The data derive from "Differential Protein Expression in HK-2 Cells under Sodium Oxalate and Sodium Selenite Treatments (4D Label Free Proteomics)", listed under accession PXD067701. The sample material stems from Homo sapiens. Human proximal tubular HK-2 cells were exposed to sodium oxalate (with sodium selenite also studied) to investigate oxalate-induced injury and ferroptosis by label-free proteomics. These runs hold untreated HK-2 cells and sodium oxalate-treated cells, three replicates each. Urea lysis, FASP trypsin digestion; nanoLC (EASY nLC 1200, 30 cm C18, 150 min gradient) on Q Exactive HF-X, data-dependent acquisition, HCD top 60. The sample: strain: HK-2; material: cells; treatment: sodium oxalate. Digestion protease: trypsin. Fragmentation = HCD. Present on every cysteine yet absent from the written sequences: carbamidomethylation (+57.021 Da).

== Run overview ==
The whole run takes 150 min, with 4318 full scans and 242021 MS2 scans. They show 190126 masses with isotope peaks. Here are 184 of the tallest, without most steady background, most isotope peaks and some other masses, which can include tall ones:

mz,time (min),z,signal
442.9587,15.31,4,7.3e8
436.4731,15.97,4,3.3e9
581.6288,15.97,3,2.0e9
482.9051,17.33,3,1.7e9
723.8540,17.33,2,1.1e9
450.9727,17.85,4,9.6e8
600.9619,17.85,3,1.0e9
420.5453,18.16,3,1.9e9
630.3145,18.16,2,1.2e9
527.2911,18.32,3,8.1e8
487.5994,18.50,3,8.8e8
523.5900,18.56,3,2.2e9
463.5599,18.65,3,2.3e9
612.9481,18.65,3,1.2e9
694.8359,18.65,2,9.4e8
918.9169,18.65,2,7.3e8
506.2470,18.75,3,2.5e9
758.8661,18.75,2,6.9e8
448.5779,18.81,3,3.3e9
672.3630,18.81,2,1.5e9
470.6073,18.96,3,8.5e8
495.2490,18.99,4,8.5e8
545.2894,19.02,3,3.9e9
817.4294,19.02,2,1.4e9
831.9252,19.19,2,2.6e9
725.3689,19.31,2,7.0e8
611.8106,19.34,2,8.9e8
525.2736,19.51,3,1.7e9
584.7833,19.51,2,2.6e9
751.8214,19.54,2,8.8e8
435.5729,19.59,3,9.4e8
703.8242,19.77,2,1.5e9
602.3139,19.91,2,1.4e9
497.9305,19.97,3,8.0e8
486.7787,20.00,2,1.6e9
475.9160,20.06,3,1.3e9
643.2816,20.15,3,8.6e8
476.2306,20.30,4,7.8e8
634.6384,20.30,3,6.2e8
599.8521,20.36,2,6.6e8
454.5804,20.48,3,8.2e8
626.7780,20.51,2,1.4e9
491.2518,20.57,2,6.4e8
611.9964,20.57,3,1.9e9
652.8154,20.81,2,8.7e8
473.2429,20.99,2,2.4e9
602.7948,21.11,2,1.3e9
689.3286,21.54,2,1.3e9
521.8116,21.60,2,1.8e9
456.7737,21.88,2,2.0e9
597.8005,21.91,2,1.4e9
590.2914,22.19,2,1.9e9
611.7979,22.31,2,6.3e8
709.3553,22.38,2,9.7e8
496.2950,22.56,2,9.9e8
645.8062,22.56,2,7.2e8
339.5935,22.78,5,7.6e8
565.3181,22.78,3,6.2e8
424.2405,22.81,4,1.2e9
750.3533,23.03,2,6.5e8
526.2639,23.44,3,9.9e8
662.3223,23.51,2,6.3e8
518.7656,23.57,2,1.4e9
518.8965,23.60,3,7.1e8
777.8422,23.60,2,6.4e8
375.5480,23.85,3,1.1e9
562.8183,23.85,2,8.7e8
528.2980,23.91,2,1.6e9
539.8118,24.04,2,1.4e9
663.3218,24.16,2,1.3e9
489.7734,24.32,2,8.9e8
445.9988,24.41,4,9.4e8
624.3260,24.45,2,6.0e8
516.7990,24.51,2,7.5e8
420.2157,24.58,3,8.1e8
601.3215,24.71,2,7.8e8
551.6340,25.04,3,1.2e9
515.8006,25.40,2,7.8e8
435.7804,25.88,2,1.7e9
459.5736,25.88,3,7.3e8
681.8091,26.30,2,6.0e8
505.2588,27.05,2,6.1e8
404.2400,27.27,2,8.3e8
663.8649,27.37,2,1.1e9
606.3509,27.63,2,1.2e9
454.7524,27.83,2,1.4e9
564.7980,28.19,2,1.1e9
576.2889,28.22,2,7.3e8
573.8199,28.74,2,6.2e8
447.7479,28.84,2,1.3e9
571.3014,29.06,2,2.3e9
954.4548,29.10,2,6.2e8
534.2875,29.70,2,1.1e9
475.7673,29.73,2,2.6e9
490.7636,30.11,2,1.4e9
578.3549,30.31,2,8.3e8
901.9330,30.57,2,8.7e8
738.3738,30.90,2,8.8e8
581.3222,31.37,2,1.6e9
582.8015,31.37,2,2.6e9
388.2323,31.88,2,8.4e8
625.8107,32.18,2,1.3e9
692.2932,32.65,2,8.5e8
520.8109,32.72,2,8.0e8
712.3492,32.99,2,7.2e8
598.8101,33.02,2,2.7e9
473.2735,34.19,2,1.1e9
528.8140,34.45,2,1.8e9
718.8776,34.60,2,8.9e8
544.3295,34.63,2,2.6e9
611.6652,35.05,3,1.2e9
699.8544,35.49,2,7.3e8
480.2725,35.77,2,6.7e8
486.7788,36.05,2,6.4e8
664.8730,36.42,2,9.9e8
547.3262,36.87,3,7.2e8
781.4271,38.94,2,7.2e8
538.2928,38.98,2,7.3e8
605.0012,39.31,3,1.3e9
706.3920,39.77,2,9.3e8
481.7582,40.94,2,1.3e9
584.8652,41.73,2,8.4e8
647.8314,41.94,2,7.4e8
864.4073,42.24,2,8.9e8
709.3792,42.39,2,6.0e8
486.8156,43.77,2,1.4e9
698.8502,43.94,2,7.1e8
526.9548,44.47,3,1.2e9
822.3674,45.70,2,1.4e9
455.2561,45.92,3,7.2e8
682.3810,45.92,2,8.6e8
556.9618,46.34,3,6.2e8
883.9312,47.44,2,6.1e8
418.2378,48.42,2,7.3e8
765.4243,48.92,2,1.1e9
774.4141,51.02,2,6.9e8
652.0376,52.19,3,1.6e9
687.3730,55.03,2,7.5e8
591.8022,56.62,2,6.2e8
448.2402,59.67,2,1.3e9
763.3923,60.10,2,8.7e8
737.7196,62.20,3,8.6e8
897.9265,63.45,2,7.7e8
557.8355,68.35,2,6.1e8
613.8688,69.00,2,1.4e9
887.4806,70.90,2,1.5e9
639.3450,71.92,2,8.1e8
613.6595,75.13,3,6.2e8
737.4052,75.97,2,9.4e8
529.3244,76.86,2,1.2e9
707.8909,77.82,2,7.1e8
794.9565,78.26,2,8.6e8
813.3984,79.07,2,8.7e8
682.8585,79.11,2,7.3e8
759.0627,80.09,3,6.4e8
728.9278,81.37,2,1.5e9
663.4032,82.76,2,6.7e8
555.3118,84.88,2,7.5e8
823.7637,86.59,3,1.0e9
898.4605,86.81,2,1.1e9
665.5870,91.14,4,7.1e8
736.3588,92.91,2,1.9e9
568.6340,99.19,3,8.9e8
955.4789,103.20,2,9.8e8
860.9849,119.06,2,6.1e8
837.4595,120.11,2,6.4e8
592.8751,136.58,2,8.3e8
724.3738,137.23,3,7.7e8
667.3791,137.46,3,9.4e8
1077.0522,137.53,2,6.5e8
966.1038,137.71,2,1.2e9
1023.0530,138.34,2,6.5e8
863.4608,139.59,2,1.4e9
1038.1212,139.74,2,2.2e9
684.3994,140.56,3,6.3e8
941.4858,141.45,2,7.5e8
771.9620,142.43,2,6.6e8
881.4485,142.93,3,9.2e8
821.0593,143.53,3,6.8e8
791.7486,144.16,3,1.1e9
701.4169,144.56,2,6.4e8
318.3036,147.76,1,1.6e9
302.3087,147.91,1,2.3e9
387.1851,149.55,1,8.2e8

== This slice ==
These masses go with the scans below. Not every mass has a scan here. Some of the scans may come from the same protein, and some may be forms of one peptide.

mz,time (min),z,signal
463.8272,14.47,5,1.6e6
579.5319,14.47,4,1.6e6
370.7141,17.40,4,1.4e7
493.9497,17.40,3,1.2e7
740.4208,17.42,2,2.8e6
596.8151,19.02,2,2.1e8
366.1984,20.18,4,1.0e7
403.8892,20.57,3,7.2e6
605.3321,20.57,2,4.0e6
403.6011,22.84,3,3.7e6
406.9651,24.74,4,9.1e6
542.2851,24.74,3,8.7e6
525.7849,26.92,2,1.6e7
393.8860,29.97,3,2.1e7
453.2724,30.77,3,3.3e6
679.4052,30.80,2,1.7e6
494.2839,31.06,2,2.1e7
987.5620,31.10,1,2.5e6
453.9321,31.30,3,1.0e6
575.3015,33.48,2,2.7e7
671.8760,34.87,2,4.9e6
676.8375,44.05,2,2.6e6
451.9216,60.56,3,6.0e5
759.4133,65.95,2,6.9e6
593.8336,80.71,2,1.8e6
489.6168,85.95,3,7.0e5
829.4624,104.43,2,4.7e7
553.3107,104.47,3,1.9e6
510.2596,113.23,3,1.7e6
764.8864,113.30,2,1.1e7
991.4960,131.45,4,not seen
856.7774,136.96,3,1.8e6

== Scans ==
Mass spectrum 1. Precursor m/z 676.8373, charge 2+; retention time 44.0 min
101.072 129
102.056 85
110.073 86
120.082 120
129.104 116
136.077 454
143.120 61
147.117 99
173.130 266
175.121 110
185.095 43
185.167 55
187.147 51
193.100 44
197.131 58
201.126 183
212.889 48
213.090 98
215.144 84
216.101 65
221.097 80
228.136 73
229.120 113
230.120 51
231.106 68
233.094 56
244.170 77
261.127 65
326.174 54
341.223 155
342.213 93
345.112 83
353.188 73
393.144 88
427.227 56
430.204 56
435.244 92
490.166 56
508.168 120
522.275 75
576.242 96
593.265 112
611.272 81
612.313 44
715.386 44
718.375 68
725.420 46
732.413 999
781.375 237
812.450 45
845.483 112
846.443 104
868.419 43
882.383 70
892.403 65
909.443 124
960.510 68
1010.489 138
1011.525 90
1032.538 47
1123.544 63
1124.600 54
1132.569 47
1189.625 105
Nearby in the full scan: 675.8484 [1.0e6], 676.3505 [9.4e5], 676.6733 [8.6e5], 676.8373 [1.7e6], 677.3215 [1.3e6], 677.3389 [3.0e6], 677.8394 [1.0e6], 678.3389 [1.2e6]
Interpreted peaks:
imm. Y: 136.077
y1+: 175.121
a2+: 193.100
b2+: 221.097
internal DIP: 326.174
b4+: 393.144
y3+: 435.244
b5-H2O+: 490.166
b5+: 508.168
y4+: 522.275
y6-NH3+: 715.386
y6+: 732.413
y7+: 845.483
y8+: 960.510
y10+: 1132.569
Candidate peptides:
1. YGGDDIPLSPYR, probability 99%

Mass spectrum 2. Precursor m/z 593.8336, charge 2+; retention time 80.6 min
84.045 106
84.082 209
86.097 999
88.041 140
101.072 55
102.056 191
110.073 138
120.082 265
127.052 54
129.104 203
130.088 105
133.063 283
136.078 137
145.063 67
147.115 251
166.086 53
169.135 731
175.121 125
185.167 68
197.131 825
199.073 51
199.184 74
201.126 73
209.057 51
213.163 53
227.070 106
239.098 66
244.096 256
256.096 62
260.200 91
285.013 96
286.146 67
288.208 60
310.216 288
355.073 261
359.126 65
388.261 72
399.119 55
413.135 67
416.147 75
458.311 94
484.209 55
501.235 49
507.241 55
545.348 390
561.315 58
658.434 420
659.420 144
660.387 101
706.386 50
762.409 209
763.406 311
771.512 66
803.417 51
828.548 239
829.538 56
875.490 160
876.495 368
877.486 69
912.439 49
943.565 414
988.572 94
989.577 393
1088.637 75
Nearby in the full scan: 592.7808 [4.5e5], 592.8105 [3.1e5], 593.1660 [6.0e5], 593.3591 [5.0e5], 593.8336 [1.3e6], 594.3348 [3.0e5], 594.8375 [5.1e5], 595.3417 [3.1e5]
Interpreted peaks:
imm. Q-NH3: 84.045
imm. L/I: 86.097
a1+: 88.041
imm. Q: 101.072
y1+: 175.121
b2-NH3+: 227.070
b2+: 244.096
internal DGL: 286.146
y2+: 288.208
b3+: 359.126
b4-NH3+: 399.119
b4+: 416.147
y4+: 458.311
y5+: 545.348
y6+: 658.434
y7+: 771.512
y8+: 828.548
y9+: 943.565
Candidate peptides:
1. DQDGLISGILR, probability 99%

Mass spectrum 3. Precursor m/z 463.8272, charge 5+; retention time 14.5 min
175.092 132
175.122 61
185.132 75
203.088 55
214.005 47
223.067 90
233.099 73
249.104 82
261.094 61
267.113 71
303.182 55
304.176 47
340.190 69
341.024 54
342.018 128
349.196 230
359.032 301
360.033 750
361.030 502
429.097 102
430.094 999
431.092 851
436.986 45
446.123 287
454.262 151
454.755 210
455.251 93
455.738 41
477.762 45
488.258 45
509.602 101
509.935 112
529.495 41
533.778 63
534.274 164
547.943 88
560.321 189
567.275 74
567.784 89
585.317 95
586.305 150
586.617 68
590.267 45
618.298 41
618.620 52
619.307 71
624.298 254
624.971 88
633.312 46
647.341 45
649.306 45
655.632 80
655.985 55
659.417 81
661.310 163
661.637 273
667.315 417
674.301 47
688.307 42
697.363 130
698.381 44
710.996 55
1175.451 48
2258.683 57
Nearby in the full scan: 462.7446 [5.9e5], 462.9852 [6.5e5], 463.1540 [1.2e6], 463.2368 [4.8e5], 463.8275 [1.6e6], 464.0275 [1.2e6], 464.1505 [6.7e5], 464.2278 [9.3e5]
Interpreted peaks:
y1+: 175.122
b2+: 185.132
y2+: 303.182
y6-H2O++: 340.190
y6++: 349.196
y8++: 477.762
y13+++: 509.602
y13+++ 13C: 509.935
y9-NH3++: 533.778
y14+++: 547.943
y5+: 560.321
y16+++: 624.298
y17+++: 667.315
b6+: 674.301
y18+++: 710.996
Candidate peptides:
1. IAMENDDGRTEEEKHSAVQR, probability 99%

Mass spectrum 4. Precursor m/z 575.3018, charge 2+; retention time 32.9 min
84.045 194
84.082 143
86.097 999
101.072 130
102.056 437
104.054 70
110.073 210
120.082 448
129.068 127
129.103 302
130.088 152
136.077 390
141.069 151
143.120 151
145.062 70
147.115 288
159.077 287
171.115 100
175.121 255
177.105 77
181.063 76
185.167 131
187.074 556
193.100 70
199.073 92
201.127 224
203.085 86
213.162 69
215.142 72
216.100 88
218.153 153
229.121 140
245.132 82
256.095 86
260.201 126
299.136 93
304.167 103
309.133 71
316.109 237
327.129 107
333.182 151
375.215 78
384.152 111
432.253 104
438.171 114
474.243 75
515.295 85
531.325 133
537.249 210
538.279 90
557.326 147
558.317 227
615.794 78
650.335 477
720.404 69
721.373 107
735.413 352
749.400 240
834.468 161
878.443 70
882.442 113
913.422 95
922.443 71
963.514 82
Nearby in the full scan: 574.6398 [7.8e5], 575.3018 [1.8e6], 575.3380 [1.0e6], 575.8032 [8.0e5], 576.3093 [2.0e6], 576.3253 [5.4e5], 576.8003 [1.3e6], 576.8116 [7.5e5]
Interpreted peaks:
imm. E-H2O: 84.045
imm. K-NH3: 84.082
imm. E: 102.056
imm. F: 120.082
y1-H2O+: 129.103
y1-NH3+: 130.088
y1+: 147.115
a2+: 159.077
b2+: 187.074
y2-NH3+: 201.127
y2+: 218.153
internal VGF: 304.167
y3+: 333.182
y4+: 432.253
y5+: 531.325
y10-NH3++: 538.279
y7+: 735.413
y9+: 963.514
Candidate peptides:
1. GEEVGFVVDAK, probability 99%

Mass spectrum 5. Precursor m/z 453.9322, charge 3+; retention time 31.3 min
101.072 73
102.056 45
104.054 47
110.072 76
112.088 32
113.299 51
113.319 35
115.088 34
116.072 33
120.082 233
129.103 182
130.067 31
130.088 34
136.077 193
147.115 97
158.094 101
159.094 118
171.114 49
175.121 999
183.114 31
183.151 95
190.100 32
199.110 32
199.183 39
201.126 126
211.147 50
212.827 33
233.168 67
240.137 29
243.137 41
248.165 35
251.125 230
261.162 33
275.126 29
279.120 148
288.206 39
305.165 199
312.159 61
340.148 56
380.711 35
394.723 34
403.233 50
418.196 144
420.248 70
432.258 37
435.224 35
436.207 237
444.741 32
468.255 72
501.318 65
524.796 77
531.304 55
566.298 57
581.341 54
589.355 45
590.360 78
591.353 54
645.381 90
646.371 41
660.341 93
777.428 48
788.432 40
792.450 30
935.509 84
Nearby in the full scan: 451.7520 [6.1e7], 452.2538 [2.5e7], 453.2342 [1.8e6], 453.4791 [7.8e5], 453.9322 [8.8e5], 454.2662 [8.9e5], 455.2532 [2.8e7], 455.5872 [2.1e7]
Interpreted peaks:
imm. E: 102.056
imm. R-NH3: 112.088
imm. F: 120.082
y1-NH3+: 158.094
a2+: 171.114
y1+: 175.121
b2+: 199.110
y2+: 288.206
y6++: 394.723
y10+++: 420.248
y7++: 468.255
y8++: 524.796
y4+: 531.304
y9++: 581.341
y5+: 660.341
y6+: 788.432
y7+: 935.509
Candidate peptides:
1. TPIIFKEENLR, probability 99%

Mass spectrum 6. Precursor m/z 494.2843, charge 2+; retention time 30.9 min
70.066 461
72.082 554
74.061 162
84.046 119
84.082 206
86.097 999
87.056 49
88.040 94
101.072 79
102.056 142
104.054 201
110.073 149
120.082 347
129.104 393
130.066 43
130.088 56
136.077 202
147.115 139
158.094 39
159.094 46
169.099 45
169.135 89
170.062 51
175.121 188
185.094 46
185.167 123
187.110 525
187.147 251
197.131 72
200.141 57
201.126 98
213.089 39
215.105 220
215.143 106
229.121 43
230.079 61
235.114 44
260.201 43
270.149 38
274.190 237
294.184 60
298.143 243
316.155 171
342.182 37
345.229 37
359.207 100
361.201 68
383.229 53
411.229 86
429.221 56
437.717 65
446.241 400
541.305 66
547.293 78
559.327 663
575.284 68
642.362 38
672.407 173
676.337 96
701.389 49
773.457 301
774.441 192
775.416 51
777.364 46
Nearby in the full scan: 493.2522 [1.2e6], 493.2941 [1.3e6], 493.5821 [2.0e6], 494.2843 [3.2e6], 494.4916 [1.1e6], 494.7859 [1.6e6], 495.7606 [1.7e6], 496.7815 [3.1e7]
Interpreted peaks:
imm. P: 70.066
imm. V: 72.082
imm. T: 74.061
imm. L/I: 86.097
a1+: 88.040
y1-NH3+: 158.094
y1+: 175.121
internal SP: 185.094
a2+: 187.110
internal TI-CO: 187.147
internal TI-H2O: 197.131
internal VT: 201.126
b2+: 215.105
internal TI: 215.143
b3-H2O+: 298.143
b3+: 316.155
y3-NH3+: 342.182
y3+: 359.207
b4-H2O+: 411.229
y4+: 446.241
y5+: 559.327
y6+: 672.407
y7+: 773.457
Candidate peptides:
1. DVTILSPSR, probability 99%

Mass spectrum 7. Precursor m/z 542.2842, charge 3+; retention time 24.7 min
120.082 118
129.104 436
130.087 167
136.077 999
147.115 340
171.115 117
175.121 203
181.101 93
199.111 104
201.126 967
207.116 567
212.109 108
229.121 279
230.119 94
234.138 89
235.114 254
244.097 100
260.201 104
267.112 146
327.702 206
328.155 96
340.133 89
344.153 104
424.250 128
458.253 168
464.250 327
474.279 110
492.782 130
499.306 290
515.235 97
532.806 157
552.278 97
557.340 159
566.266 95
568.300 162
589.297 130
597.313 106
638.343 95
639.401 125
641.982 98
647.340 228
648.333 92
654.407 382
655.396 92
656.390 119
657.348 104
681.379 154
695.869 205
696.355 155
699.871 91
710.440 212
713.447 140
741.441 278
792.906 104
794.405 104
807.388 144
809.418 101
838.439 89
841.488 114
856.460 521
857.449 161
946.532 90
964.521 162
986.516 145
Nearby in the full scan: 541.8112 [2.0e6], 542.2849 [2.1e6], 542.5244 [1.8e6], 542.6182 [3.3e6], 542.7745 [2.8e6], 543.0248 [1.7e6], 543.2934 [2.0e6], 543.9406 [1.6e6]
Interpreted peaks:
y1-H2O+: 129.104
y1-NH3+: 130.087
imm. Y: 136.077
y1+: 147.115
a2+: 207.116
b2+: 235.114
y2+: 260.201
internal PTE: 328.155
y12+++: 464.250
y11-H2O++: 638.343
y11++: 647.340
y5+: 657.348
y12++: 695.869
y6+: 794.405
y8+: 964.521
Candidate peptides:
1. YAPTEVGLHEMHIK, probability 99%

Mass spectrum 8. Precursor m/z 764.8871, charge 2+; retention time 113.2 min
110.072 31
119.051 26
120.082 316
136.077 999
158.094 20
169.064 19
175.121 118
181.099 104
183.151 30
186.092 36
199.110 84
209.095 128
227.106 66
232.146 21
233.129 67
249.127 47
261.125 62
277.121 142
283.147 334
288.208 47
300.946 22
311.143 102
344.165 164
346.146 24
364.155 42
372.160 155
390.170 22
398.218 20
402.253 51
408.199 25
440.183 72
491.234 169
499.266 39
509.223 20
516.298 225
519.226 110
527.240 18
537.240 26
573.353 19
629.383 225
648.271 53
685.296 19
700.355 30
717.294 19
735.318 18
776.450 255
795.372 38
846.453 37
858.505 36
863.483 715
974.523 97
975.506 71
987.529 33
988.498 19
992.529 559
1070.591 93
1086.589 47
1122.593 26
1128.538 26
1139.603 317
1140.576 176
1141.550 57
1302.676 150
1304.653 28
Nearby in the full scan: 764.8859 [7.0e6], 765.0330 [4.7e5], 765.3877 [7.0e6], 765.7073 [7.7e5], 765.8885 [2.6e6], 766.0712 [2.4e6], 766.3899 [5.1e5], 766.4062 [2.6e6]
Interpreted peaks:
imm. F: 120.082
imm. Y: 136.077
y1-NH3+: 158.094
y1+: 175.121
a2+: 199.110
b2-H2O+: 209.095
b2+: 227.106
internal PY-CO: 233.129
internal FE-CO: 249.127
internal PY: 261.125
internal FE: 277.121
internal YF-CO: 283.147
y2+: 288.208
internal YF: 311.143
internal FES-H2O: 346.146
internal FES: 364.155
b3-H2O+: 372.160
b3+: 390.170
y3+: 402.253
internal PYF: 408.199
y4-NH3+: 499.266
y4+: 516.298
b4-H2O+: 519.226
b4+: 537.240
y5+: 629.383
b5-H2O+: 648.271
y11++: 700.355
b6-H2O+: 735.318
y6+: 776.450
y7-NH3+: 846.453
y7+: 863.483
y8-H2O+: 974.523
y8-NH3+: 975.506
y8+: 992.529
y9-NH3+: 1122.593
y9+: 1139.603
y10+: 1302.676
Candidate peptides:
1. EPYFESFINNLR, probability 99%

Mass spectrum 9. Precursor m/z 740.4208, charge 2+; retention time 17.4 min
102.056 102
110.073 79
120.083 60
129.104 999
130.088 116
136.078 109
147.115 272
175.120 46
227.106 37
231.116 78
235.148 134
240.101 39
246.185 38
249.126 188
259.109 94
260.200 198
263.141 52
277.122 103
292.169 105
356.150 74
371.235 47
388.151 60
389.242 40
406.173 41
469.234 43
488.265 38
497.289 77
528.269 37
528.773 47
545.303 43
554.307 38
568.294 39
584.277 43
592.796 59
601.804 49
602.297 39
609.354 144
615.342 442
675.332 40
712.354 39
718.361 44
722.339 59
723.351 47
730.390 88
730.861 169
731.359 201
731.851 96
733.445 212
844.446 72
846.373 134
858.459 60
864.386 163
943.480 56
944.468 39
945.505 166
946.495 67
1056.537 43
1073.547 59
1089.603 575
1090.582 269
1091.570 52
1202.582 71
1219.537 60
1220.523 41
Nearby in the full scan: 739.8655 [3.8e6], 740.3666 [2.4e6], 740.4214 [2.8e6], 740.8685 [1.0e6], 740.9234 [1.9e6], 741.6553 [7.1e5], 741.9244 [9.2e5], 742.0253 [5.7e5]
Interpreted peaks:
imm. H: 110.073
y1-H2O+: 129.104
y1-NH3+: 130.088
imm. Y: 136.078
y1+: 147.115
a2+: 235.148
y2+: 246.185
b2+: 263.141
y9-NH3++: 488.265
y10++: 545.303
b10++: 568.294
y11++: 609.354
y7+: 733.445
b7+: 844.446
y10+: 1089.603
Candidate peptides:
1. VYKPMQPGPHVVK, probability 99%

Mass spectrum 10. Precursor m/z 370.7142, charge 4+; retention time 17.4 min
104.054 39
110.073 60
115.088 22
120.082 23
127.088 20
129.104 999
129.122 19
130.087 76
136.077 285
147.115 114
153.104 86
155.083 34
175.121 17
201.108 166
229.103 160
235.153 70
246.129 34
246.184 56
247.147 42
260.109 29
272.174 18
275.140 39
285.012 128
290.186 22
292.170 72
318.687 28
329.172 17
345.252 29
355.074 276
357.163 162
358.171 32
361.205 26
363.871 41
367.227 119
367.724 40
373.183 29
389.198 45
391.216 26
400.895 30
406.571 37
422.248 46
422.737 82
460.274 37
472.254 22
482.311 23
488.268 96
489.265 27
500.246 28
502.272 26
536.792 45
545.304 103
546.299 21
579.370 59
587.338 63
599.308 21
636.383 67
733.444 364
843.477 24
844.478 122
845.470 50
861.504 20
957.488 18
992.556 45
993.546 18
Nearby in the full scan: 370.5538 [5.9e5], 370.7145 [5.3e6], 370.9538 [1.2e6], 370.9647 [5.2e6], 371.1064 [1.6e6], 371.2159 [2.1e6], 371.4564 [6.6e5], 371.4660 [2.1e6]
Same neutral mass as scan 9, at another charge and at about the same time. Recurring here: scan 9's y1+, y2+, y7+ and y10++.
Interpreted peaks:
imm. M: 104.054
imm. H: 110.073
y1-H2O+: 129.104
y1-NH3+: 130.087
imm. Y: 136.077
y1+: 147.115
y2+: 246.184
y5++: 290.186
y3+: 345.252
internal PMQ: 357.163
y10+++: 363.871
y7++: 367.227
internal PGPH: 389.198
internal GPHV: 391.216
y11+++: 406.571
y8-NH3++: 422.737
y4+: 482.311
y9-NH3++: 488.268
y10-NH3++: 536.792
y10++: 545.304
y5+: 579.370
internal PGPHVV: 587.338
y6+: 636.383
y7+: 733.444
y8-NH3+: 844.478
y8+: 861.504
y9+: 992.556
Candidate peptides:
1. VYKPMQPGPHVVK, probability 99%

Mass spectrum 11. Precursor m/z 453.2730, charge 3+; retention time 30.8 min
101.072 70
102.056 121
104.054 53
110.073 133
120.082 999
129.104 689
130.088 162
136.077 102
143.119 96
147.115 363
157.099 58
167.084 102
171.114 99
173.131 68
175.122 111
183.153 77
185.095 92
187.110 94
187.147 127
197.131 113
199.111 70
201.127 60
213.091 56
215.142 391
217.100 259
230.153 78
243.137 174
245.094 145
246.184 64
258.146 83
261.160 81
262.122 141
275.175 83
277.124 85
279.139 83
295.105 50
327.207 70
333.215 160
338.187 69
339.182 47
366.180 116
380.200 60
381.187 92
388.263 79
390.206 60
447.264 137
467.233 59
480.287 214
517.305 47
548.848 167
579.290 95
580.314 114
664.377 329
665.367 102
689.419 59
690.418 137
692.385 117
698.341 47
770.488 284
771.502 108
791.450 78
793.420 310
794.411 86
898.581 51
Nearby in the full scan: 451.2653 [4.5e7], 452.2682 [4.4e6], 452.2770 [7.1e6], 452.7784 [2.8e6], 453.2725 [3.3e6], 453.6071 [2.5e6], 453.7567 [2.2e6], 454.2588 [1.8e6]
Interpreted peaks:
imm. F: 120.082
y1-H2O+: 129.104
y1-NH3+: 130.088
y1+: 147.115
b2-NH3+: 245.094
y2+: 261.160
b2+: 262.122
internal PTK: 327.207
y4+: 447.264
y10++: 548.848
y7+: 770.488
y8+: 898.581
Candidate peptides:
1. FNPTKPLLSVNK, probability 99%

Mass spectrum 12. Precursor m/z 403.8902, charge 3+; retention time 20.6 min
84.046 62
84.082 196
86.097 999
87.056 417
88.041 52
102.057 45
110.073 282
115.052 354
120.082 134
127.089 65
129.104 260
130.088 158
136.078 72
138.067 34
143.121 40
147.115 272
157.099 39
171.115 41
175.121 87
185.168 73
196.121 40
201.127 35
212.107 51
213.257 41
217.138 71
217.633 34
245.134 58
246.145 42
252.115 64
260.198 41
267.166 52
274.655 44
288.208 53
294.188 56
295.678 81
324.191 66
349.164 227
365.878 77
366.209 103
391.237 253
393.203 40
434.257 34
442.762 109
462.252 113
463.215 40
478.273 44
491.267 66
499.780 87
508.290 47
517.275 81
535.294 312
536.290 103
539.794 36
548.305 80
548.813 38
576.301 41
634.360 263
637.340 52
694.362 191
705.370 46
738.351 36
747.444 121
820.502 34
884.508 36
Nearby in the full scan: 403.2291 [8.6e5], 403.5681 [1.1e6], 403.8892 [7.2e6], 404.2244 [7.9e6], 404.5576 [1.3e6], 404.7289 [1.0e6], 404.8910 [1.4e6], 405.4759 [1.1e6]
Interpreted peaks:
imm. K-NH3: 84.082
imm. L/I: 86.097
a2+: 87.056
imm. H: 110.073
b2+: 115.052
imm. F: 120.082
y1-H2O+: 129.104
y1-NH3+: 130.088
y1+: 147.115
internal VG: 157.099
y3++: 196.121
b3+: 212.107
y2+: 294.188
internal PNH: 349.164
y3+: 391.237
y8++: 442.762
internal PNHI: 462.252
b5+: 463.215
y4+: 478.273
y9-NH3++: 491.267
y9++: 499.780
y5-H2O+: 517.275
y5+: 535.294
y10-NH3++: 539.794
y10++: 548.305
b6+: 576.301
y6+: 634.360
y7+: 747.444
y8+: 884.508
Candidate peptides:
1. GGPNHIVGSPFK, probability 99%

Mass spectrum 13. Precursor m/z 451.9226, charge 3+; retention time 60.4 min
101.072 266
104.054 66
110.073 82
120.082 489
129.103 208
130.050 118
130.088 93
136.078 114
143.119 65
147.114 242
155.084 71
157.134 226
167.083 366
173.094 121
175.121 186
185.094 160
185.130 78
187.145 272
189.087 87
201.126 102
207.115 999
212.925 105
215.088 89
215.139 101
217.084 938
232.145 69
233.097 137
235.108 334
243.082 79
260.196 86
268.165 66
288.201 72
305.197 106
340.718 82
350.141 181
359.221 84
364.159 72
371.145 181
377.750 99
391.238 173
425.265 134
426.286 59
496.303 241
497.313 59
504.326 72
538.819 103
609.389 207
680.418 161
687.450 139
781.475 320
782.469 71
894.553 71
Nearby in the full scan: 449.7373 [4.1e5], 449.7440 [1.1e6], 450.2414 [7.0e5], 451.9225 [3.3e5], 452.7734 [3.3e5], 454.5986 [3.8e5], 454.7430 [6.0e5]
Interpreted peaks:
imm. Q: 101.072
imm. M: 104.054
imm. H: 110.073
y1+: 175.121
a2+: 233.097
b2-H2O+: 243.082
y2+: 288.201
y5++: 305.197
y6++: 340.718
b3-H2O+: 371.145
y7++: 391.238
y3+: 425.265
y4+: 496.303
y10-NH3++: 538.819
y5+: 609.389
y6+: 680.418
y7+: 781.475
y8+: 894.553
Candidate peptides:
1. EMQAITALAHLR, probability 99%

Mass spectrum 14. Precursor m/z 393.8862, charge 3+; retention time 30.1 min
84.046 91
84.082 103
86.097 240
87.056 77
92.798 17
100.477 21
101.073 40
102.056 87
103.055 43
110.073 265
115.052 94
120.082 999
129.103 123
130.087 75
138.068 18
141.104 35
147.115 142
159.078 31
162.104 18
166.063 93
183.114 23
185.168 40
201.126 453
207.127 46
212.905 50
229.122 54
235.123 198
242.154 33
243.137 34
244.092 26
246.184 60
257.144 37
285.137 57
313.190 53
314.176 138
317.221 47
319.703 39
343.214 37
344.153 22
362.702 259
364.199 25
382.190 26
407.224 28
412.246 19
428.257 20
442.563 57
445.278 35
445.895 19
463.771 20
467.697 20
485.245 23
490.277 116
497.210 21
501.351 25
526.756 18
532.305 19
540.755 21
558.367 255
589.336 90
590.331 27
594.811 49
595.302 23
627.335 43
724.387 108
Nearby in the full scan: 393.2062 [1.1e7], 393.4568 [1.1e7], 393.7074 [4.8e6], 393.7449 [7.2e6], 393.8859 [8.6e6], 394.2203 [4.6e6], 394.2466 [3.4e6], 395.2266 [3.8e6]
Interpreted peaks:
imm. E-H2O: 84.046
imm. L/I: 86.097
a2+: 87.056
imm. E: 102.056
imm. H: 110.073
b2+: 115.052
imm. F: 120.082
internal EL: 243.137
b3+: 244.092
internal HF: 285.137
y5++: 314.176
y3+: 343.214
y6++: 362.702
internal PHF: 382.190
y4+: 490.277
y5+: 627.335
y6+: 724.387
Candidate peptides:
1. GGELVPHFPAR, probability 95%

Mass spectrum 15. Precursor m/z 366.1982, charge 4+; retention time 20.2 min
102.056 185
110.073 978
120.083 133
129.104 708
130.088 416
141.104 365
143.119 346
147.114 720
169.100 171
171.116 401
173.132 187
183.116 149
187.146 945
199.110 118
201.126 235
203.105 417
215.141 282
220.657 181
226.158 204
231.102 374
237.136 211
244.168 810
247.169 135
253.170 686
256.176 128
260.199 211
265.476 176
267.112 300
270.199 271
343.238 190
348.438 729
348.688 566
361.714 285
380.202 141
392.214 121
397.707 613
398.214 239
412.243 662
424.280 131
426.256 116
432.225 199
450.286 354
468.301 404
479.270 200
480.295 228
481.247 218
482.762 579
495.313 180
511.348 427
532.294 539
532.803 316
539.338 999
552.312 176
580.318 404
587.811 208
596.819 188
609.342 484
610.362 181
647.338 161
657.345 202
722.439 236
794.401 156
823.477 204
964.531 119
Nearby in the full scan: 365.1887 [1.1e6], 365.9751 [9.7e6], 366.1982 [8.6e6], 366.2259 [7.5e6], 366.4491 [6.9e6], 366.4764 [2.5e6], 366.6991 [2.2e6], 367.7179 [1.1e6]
Against scan 7, this peptide measures about 163.07 Da lighter. The peaks in common include scan 7's y1+, y2+, y5+, y6+, y8+ and y11++.
Interpreted peaks:
imm. E: 102.056
imm. H: 110.073
y1-H2O+: 129.104
y1-NH3+: 130.088
a2+: 141.104
y1+: 147.114
b2+: 169.100
y2+: 260.199
y6+++: 265.476
y12++++: 348.438
y12++++ 13C: 348.688
y6++: 397.707
y10+++: 398.214
y8++: 482.762
y9++: 532.294
y10-H2O++: 587.811
y10++: 596.819
y11++: 647.338
y5+: 657.345
y6+: 794.401
y8+: 964.531
Candidate peptides:
1. APTEVGLHEMHIK, probability 99%

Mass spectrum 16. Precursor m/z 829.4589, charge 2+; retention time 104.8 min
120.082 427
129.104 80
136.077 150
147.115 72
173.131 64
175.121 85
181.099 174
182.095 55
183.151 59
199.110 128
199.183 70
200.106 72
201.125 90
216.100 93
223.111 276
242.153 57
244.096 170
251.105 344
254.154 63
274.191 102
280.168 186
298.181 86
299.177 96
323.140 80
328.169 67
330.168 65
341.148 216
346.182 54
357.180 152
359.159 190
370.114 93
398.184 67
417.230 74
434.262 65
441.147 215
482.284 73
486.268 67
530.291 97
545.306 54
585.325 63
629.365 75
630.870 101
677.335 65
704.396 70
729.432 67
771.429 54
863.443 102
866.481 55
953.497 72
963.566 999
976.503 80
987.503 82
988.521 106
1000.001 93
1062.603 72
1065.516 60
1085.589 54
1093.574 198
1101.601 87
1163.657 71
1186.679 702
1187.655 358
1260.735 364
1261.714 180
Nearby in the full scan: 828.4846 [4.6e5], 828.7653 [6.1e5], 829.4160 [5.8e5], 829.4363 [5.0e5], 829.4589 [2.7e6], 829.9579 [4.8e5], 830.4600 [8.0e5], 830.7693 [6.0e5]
Interpreted peaks:
imm. F: 120.082
y1-H2O+: 129.104
imm. Y: 136.077
y1+: 147.115
a2+: 223.111
b2+: 251.105
internal VPG: 254.154
internal PTV-H2O: 280.168
internal PTV: 298.181
internal FPT-H2O: 328.169
internal FPT: 346.182
y4-NH3+: 417.230
y4+: 434.262
y9++: 482.284
y12++: 630.870
b6-H2O+: 677.335
y13++: 704.396
y8+: 866.481
y9+: 963.566
y10+: 1062.603
y11+: 1163.657
y12+: 1260.735
Candidate peptides:
1. SYFPTVPGVYIVSTK, probability 99%

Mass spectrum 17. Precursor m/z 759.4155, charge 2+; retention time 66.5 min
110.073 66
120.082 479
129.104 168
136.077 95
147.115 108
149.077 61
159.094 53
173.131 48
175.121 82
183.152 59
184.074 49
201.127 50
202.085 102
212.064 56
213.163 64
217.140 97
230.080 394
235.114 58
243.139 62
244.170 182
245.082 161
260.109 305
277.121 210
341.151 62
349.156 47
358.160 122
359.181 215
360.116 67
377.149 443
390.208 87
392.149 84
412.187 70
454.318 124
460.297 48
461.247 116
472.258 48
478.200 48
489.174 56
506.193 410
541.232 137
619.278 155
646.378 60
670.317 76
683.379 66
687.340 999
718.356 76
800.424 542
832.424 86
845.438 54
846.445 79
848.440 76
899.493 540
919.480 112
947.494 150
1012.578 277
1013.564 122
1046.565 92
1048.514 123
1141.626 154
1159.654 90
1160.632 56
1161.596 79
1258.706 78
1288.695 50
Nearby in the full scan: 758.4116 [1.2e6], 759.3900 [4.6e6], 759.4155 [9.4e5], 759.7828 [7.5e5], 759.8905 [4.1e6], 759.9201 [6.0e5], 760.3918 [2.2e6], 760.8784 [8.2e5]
Interpreted peaks:
y1-H2O+: 129.104
imm. Y: 136.077
y1+: 147.115
y2+: 244.170
b2+: 260.109
b3+: 359.181
b4+: 472.258
y7+: 683.379
y8+: 846.445
y9+: 947.494
y10+: 1046.565
y11-H2O+: 1141.626
y11+: 1159.654
b11+: 1161.596
y12+: 1258.706
Candidate peptides:
1. MQVLVTYGGDPIPK, probability 99%

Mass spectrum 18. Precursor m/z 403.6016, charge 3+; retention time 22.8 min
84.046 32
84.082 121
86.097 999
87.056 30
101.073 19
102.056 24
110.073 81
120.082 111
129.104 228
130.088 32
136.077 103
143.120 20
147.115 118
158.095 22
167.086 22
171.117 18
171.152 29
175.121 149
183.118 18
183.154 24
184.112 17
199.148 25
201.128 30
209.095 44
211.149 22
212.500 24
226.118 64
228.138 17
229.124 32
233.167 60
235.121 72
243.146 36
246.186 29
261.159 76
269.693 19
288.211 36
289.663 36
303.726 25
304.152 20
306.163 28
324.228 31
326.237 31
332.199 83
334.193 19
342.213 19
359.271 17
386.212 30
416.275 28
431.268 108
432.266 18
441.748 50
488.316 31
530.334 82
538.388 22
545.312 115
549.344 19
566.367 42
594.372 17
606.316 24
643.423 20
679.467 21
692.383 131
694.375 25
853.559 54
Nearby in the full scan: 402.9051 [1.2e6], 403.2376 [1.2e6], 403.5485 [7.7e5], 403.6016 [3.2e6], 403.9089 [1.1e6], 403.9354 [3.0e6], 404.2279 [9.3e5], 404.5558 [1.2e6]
Interpreted peaks:
imm. K-NH3: 84.082
imm. L/I: 86.097
imm. N: 87.056
y1-H2O+: 129.104
y1-NH3+: 130.088
y1+: 147.115
internal VV-CO: 171.152
internal VV: 199.148
b2+: 228.138
y2-H2O+: 243.146
y2+: 261.159
y3+: 332.199
y4+: 431.268
y5+: 530.334
b5-NH3+: 549.344
b5+: 566.367
y6+: 643.423
b6+: 679.467
y8+: 853.559
Candidate peptides:
1. INKPLIVVANK, probability 99%

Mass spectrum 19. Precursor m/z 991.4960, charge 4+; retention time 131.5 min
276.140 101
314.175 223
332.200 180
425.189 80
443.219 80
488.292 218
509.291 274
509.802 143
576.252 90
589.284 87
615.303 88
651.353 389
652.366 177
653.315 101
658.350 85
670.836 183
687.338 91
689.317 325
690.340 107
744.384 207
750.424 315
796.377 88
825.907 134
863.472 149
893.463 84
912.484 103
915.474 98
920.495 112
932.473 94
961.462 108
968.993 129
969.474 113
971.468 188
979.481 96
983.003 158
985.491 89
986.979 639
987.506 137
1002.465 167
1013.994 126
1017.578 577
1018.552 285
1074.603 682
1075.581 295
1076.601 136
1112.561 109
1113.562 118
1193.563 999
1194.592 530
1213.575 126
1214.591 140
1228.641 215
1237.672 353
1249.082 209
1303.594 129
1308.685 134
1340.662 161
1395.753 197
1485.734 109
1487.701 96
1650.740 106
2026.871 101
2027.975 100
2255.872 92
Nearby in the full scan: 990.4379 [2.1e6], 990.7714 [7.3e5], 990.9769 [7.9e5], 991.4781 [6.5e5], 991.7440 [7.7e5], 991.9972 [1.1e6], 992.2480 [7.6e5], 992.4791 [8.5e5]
Interpreted peaks:
y3+: 332.200
y5+: 488.292
y10++: 509.291
y6+: 651.353
b12++: 670.836
b6+: 689.317
y7+: 750.424
b14++: 825.907
y20++: 968.993
precursor-H2O++++: 986.979
b17++: 1013.994
y10+: 1017.578
y11+: 1074.603
b11-H2O+: 1194.592
y12+: 1237.672
y13+: 1308.685
b12+: 1340.662
y14+: 1395.753
b13+: 1487.701
b14+: 1650.740
Candidate peptides:
1. YMGSHIPESPLQFYVNYPNSGSVSAYGPGLVYGVANK, probability 90%

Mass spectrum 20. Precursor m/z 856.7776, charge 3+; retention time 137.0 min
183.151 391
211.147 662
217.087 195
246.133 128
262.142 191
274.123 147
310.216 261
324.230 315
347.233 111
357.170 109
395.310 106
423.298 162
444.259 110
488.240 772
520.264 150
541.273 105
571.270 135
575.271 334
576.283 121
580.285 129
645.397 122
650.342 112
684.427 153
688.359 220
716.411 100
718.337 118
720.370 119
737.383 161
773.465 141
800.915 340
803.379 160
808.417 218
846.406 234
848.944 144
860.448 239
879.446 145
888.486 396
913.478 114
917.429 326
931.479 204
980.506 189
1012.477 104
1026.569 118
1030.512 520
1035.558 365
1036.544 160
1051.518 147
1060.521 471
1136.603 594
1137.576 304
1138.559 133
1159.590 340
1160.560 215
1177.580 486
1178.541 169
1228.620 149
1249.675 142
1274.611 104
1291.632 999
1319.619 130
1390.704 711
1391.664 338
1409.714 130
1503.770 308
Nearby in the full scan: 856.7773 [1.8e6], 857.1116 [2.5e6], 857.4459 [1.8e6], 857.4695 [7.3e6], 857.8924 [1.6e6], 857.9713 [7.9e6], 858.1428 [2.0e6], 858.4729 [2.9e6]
Interpreted peaks:
y3+: 347.233
b4+: 520.264
y6+: 645.397
y7+: 773.465
b8+: 860.448
y8+: 888.486
b9-H2O+: 913.478
b9+: 931.479
y9+: 1035.558
b10+: 1060.521
y10+: 1136.603
b11+: 1159.590
y11+: 1249.675
a12+: 1291.632
b12+: 1319.619
y12+: 1409.714
Candidate peptides:
1. FPFQPGSVAEVCITFDQANLTVK, probability 99%

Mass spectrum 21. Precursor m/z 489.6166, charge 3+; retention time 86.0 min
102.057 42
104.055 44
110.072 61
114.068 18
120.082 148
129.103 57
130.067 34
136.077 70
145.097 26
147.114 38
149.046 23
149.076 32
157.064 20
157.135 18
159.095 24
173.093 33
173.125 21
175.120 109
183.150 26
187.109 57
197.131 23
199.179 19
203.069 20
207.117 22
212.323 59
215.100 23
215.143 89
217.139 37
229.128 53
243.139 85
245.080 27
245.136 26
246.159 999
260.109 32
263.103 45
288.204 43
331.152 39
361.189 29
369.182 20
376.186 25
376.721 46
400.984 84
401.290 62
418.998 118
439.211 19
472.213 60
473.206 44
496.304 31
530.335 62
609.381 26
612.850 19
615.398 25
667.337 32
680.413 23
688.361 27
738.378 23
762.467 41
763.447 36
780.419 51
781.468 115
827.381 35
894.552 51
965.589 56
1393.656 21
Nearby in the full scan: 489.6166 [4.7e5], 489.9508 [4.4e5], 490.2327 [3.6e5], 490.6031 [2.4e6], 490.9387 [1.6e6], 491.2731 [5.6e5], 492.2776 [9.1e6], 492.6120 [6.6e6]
Relative to scan 13, this peptide measures about 113.08 Da heavier. Recurring here: scan 13's y1+, y2+, y4+, y5+, y6+, y7+ and y8+.
Interpreted peaks:
imm. E: 102.057
imm. M: 104.055
imm. H: 110.072
y1+: 175.120
a2+: 215.143
y2+: 288.204
y4+: 496.304
y5+: 609.381
y11++: 612.850
y6+: 680.413
y7-H2O+: 763.447
y7+: 781.468
y8+: 894.552
y9+: 965.589
Candidate peptides:
1. IEMQAITALAHLR, probability 99%

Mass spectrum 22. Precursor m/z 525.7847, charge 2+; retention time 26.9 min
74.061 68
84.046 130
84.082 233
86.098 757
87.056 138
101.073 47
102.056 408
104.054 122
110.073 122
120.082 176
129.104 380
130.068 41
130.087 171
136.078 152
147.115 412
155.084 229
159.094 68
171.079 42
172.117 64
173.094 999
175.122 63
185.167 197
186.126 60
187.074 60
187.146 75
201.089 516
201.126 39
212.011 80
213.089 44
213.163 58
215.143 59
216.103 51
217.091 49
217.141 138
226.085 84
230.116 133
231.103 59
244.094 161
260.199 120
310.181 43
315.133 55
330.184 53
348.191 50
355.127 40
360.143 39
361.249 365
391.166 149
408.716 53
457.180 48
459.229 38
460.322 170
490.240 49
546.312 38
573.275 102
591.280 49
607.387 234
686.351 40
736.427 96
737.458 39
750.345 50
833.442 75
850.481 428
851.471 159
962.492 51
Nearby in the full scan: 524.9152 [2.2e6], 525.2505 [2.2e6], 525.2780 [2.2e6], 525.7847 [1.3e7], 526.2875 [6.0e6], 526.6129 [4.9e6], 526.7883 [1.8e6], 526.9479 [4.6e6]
Interpreted peaks:
imm. T: 74.061
imm. E-H2O: 84.046
imm. K-NH3: 84.082
imm. L/I: 86.098
imm. N: 87.056
imm. E: 102.056
imm. F: 120.082
y1-H2O+: 129.104
y1-NH3+: 130.087
y1+: 147.115
a2+: 173.094
internal TI-CO: 187.146
b2+: 201.089
internal VT: 201.126
internal TI: 215.143
internal EN-H2O: 226.085
internal EN: 244.094
y2+: 260.199
b3+: 315.133
y3+: 361.249
internal NEF: 391.166
y4+: 460.322
y5+: 607.387
y6+: 736.427
y7-NH3+: 833.442
y7+: 850.481
y8-NH3+: 962.492
Candidate peptides:
1. AENEFVTIK, probability 70%
2. AENEFVTLK, probability 25%
Leucine and isoleucine cannot be told apart here.

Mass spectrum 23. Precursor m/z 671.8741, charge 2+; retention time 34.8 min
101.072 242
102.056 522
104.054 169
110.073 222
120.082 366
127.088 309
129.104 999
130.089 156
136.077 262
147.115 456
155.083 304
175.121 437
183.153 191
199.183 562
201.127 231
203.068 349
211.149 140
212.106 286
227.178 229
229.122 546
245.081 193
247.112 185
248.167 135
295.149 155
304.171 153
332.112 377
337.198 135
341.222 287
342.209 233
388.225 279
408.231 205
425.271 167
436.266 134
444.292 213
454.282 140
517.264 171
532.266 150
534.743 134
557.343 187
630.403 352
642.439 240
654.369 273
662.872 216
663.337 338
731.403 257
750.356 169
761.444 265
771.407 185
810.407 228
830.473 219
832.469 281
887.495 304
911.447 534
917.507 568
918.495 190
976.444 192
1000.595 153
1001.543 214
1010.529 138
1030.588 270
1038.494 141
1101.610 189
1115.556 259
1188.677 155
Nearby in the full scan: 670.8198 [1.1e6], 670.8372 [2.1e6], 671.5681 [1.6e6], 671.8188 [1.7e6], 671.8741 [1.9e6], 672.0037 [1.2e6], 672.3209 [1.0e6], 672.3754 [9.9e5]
Interpreted peaks:
imm. E: 102.056
a2+: 127.088
y1-H2O+: 129.104
y1-NH3+: 130.089
y1+: 147.115
b2+: 155.083
b3+: 212.106
y4+: 388.225
b5-H2O+: 408.231
y5+: 517.264
precursor-H2O++: 662.872
y7+: 731.403
y8+: 830.473
y9+: 917.507
y10+: 1030.588
Candidate peptides:
1. GPGTLSVTIEGPSK, probability 99%

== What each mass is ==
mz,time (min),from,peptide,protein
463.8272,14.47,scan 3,IAMENDDGRTEEEKHSAVQR,ATXN2L
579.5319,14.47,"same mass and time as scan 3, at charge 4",IAMENDDGRTEEEKHSAVQR,ATXN2L
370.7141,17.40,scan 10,VYKPMQPGPHVVK,FLNB
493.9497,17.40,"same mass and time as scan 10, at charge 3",VYKPMQPGPHVVK,FLNB
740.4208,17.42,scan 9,VYKPMQPGPHVVK,FLNB
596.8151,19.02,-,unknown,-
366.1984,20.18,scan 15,APTEVGLHEMHIK,FLNB
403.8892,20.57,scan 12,GGPNHIVGSPFK,FLNB
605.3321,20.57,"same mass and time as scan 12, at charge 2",GGPNHIVGSPFK,FLNB
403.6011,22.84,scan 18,INKPLIVVANK,GTPBP4
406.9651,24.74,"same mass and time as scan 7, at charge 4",YAPTEVGLHEMHIK,FLNB
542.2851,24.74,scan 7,YAPTEVGLHEMHIK,FLNB
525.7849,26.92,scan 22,AENEFVTIK (I or L uncertain),"KRT1 (or a close relative), a contaminant"
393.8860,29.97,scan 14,GGELVPHFPAR,FLNB
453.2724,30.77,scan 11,FNPTKPLLSVNK,ATXN2L
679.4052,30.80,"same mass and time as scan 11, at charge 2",FNPTKPLLSVNK,ATXN2L
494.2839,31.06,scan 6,DVTILSPSR,FLNB
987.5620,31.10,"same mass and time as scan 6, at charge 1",DVTILSPSR,FLNB
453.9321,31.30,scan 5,TPIIFKEENLR,MRPS22
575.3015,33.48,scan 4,GEEVGFVVDAK,FLNB
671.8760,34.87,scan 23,GPGTLSVTIEGPSK,FLNB
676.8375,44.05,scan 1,YGGDDIPLSPYR,FLNB
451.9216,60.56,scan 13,EMQAITALAHLR,GTPBP4
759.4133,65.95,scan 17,MQVLVTYGGDPIPK,FLNB
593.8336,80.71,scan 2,DQDGLISGILR,TBC1D15
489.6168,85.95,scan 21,IEMQAITALAHLR,GTPBP4
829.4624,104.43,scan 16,SYFPTVPGVYIVSTK,FLNB
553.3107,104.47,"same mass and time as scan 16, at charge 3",SYFPTVPGVYIVSTK,FLNB
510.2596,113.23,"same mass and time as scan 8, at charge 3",EPYFESFINNLR,"KRT1 (or a close relative), a contaminant"
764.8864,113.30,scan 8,EPYFESFINNLR,"KRT1 (or a close relative), a contaminant"
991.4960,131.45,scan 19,YMGSHIPESPLQFYVNYPNSGSVSAYGPGLVYGVANK,FLNB
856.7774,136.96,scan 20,FPFQPGSVAEVCITFDQANLTVK,LGALS1

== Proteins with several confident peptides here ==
- Scans 1, 4, 6, 7, 9, 10, 12, 14, 15, 16, 17, 19 and 23: 12 peptides of Filamin-B (FLNB, O75369). These scans cover residues 417-429, 918-931, 978-986, 1209-1219, 1594-1605, 1631-1641, 1788-1838, 2060-2074, 2413-2426 and 2457-2468 of its 2602 residues.
- Scans 3 and 11: 2 peptides of Ataxin-2-like protein (ATXN2L, Q8WWM7). These scans cover residues 313-332 and 666-677 of its 1075 residues.
- Scans 8 and 22: 2 peptides of Keratin, type II cytoskeletal 1 (KRT1, P04264), a common contaminant. These scans cover residues 228-239 and 280-288 of its 644 residues. 1 of the peptides could also come from a close relative.
- Scans 13, 18 and 21: 3 peptides of GTP-binding protein 4 (GTPBP4, Q9BZE4). These scans cover residues 236-248 and 280-290 of its 634 residues.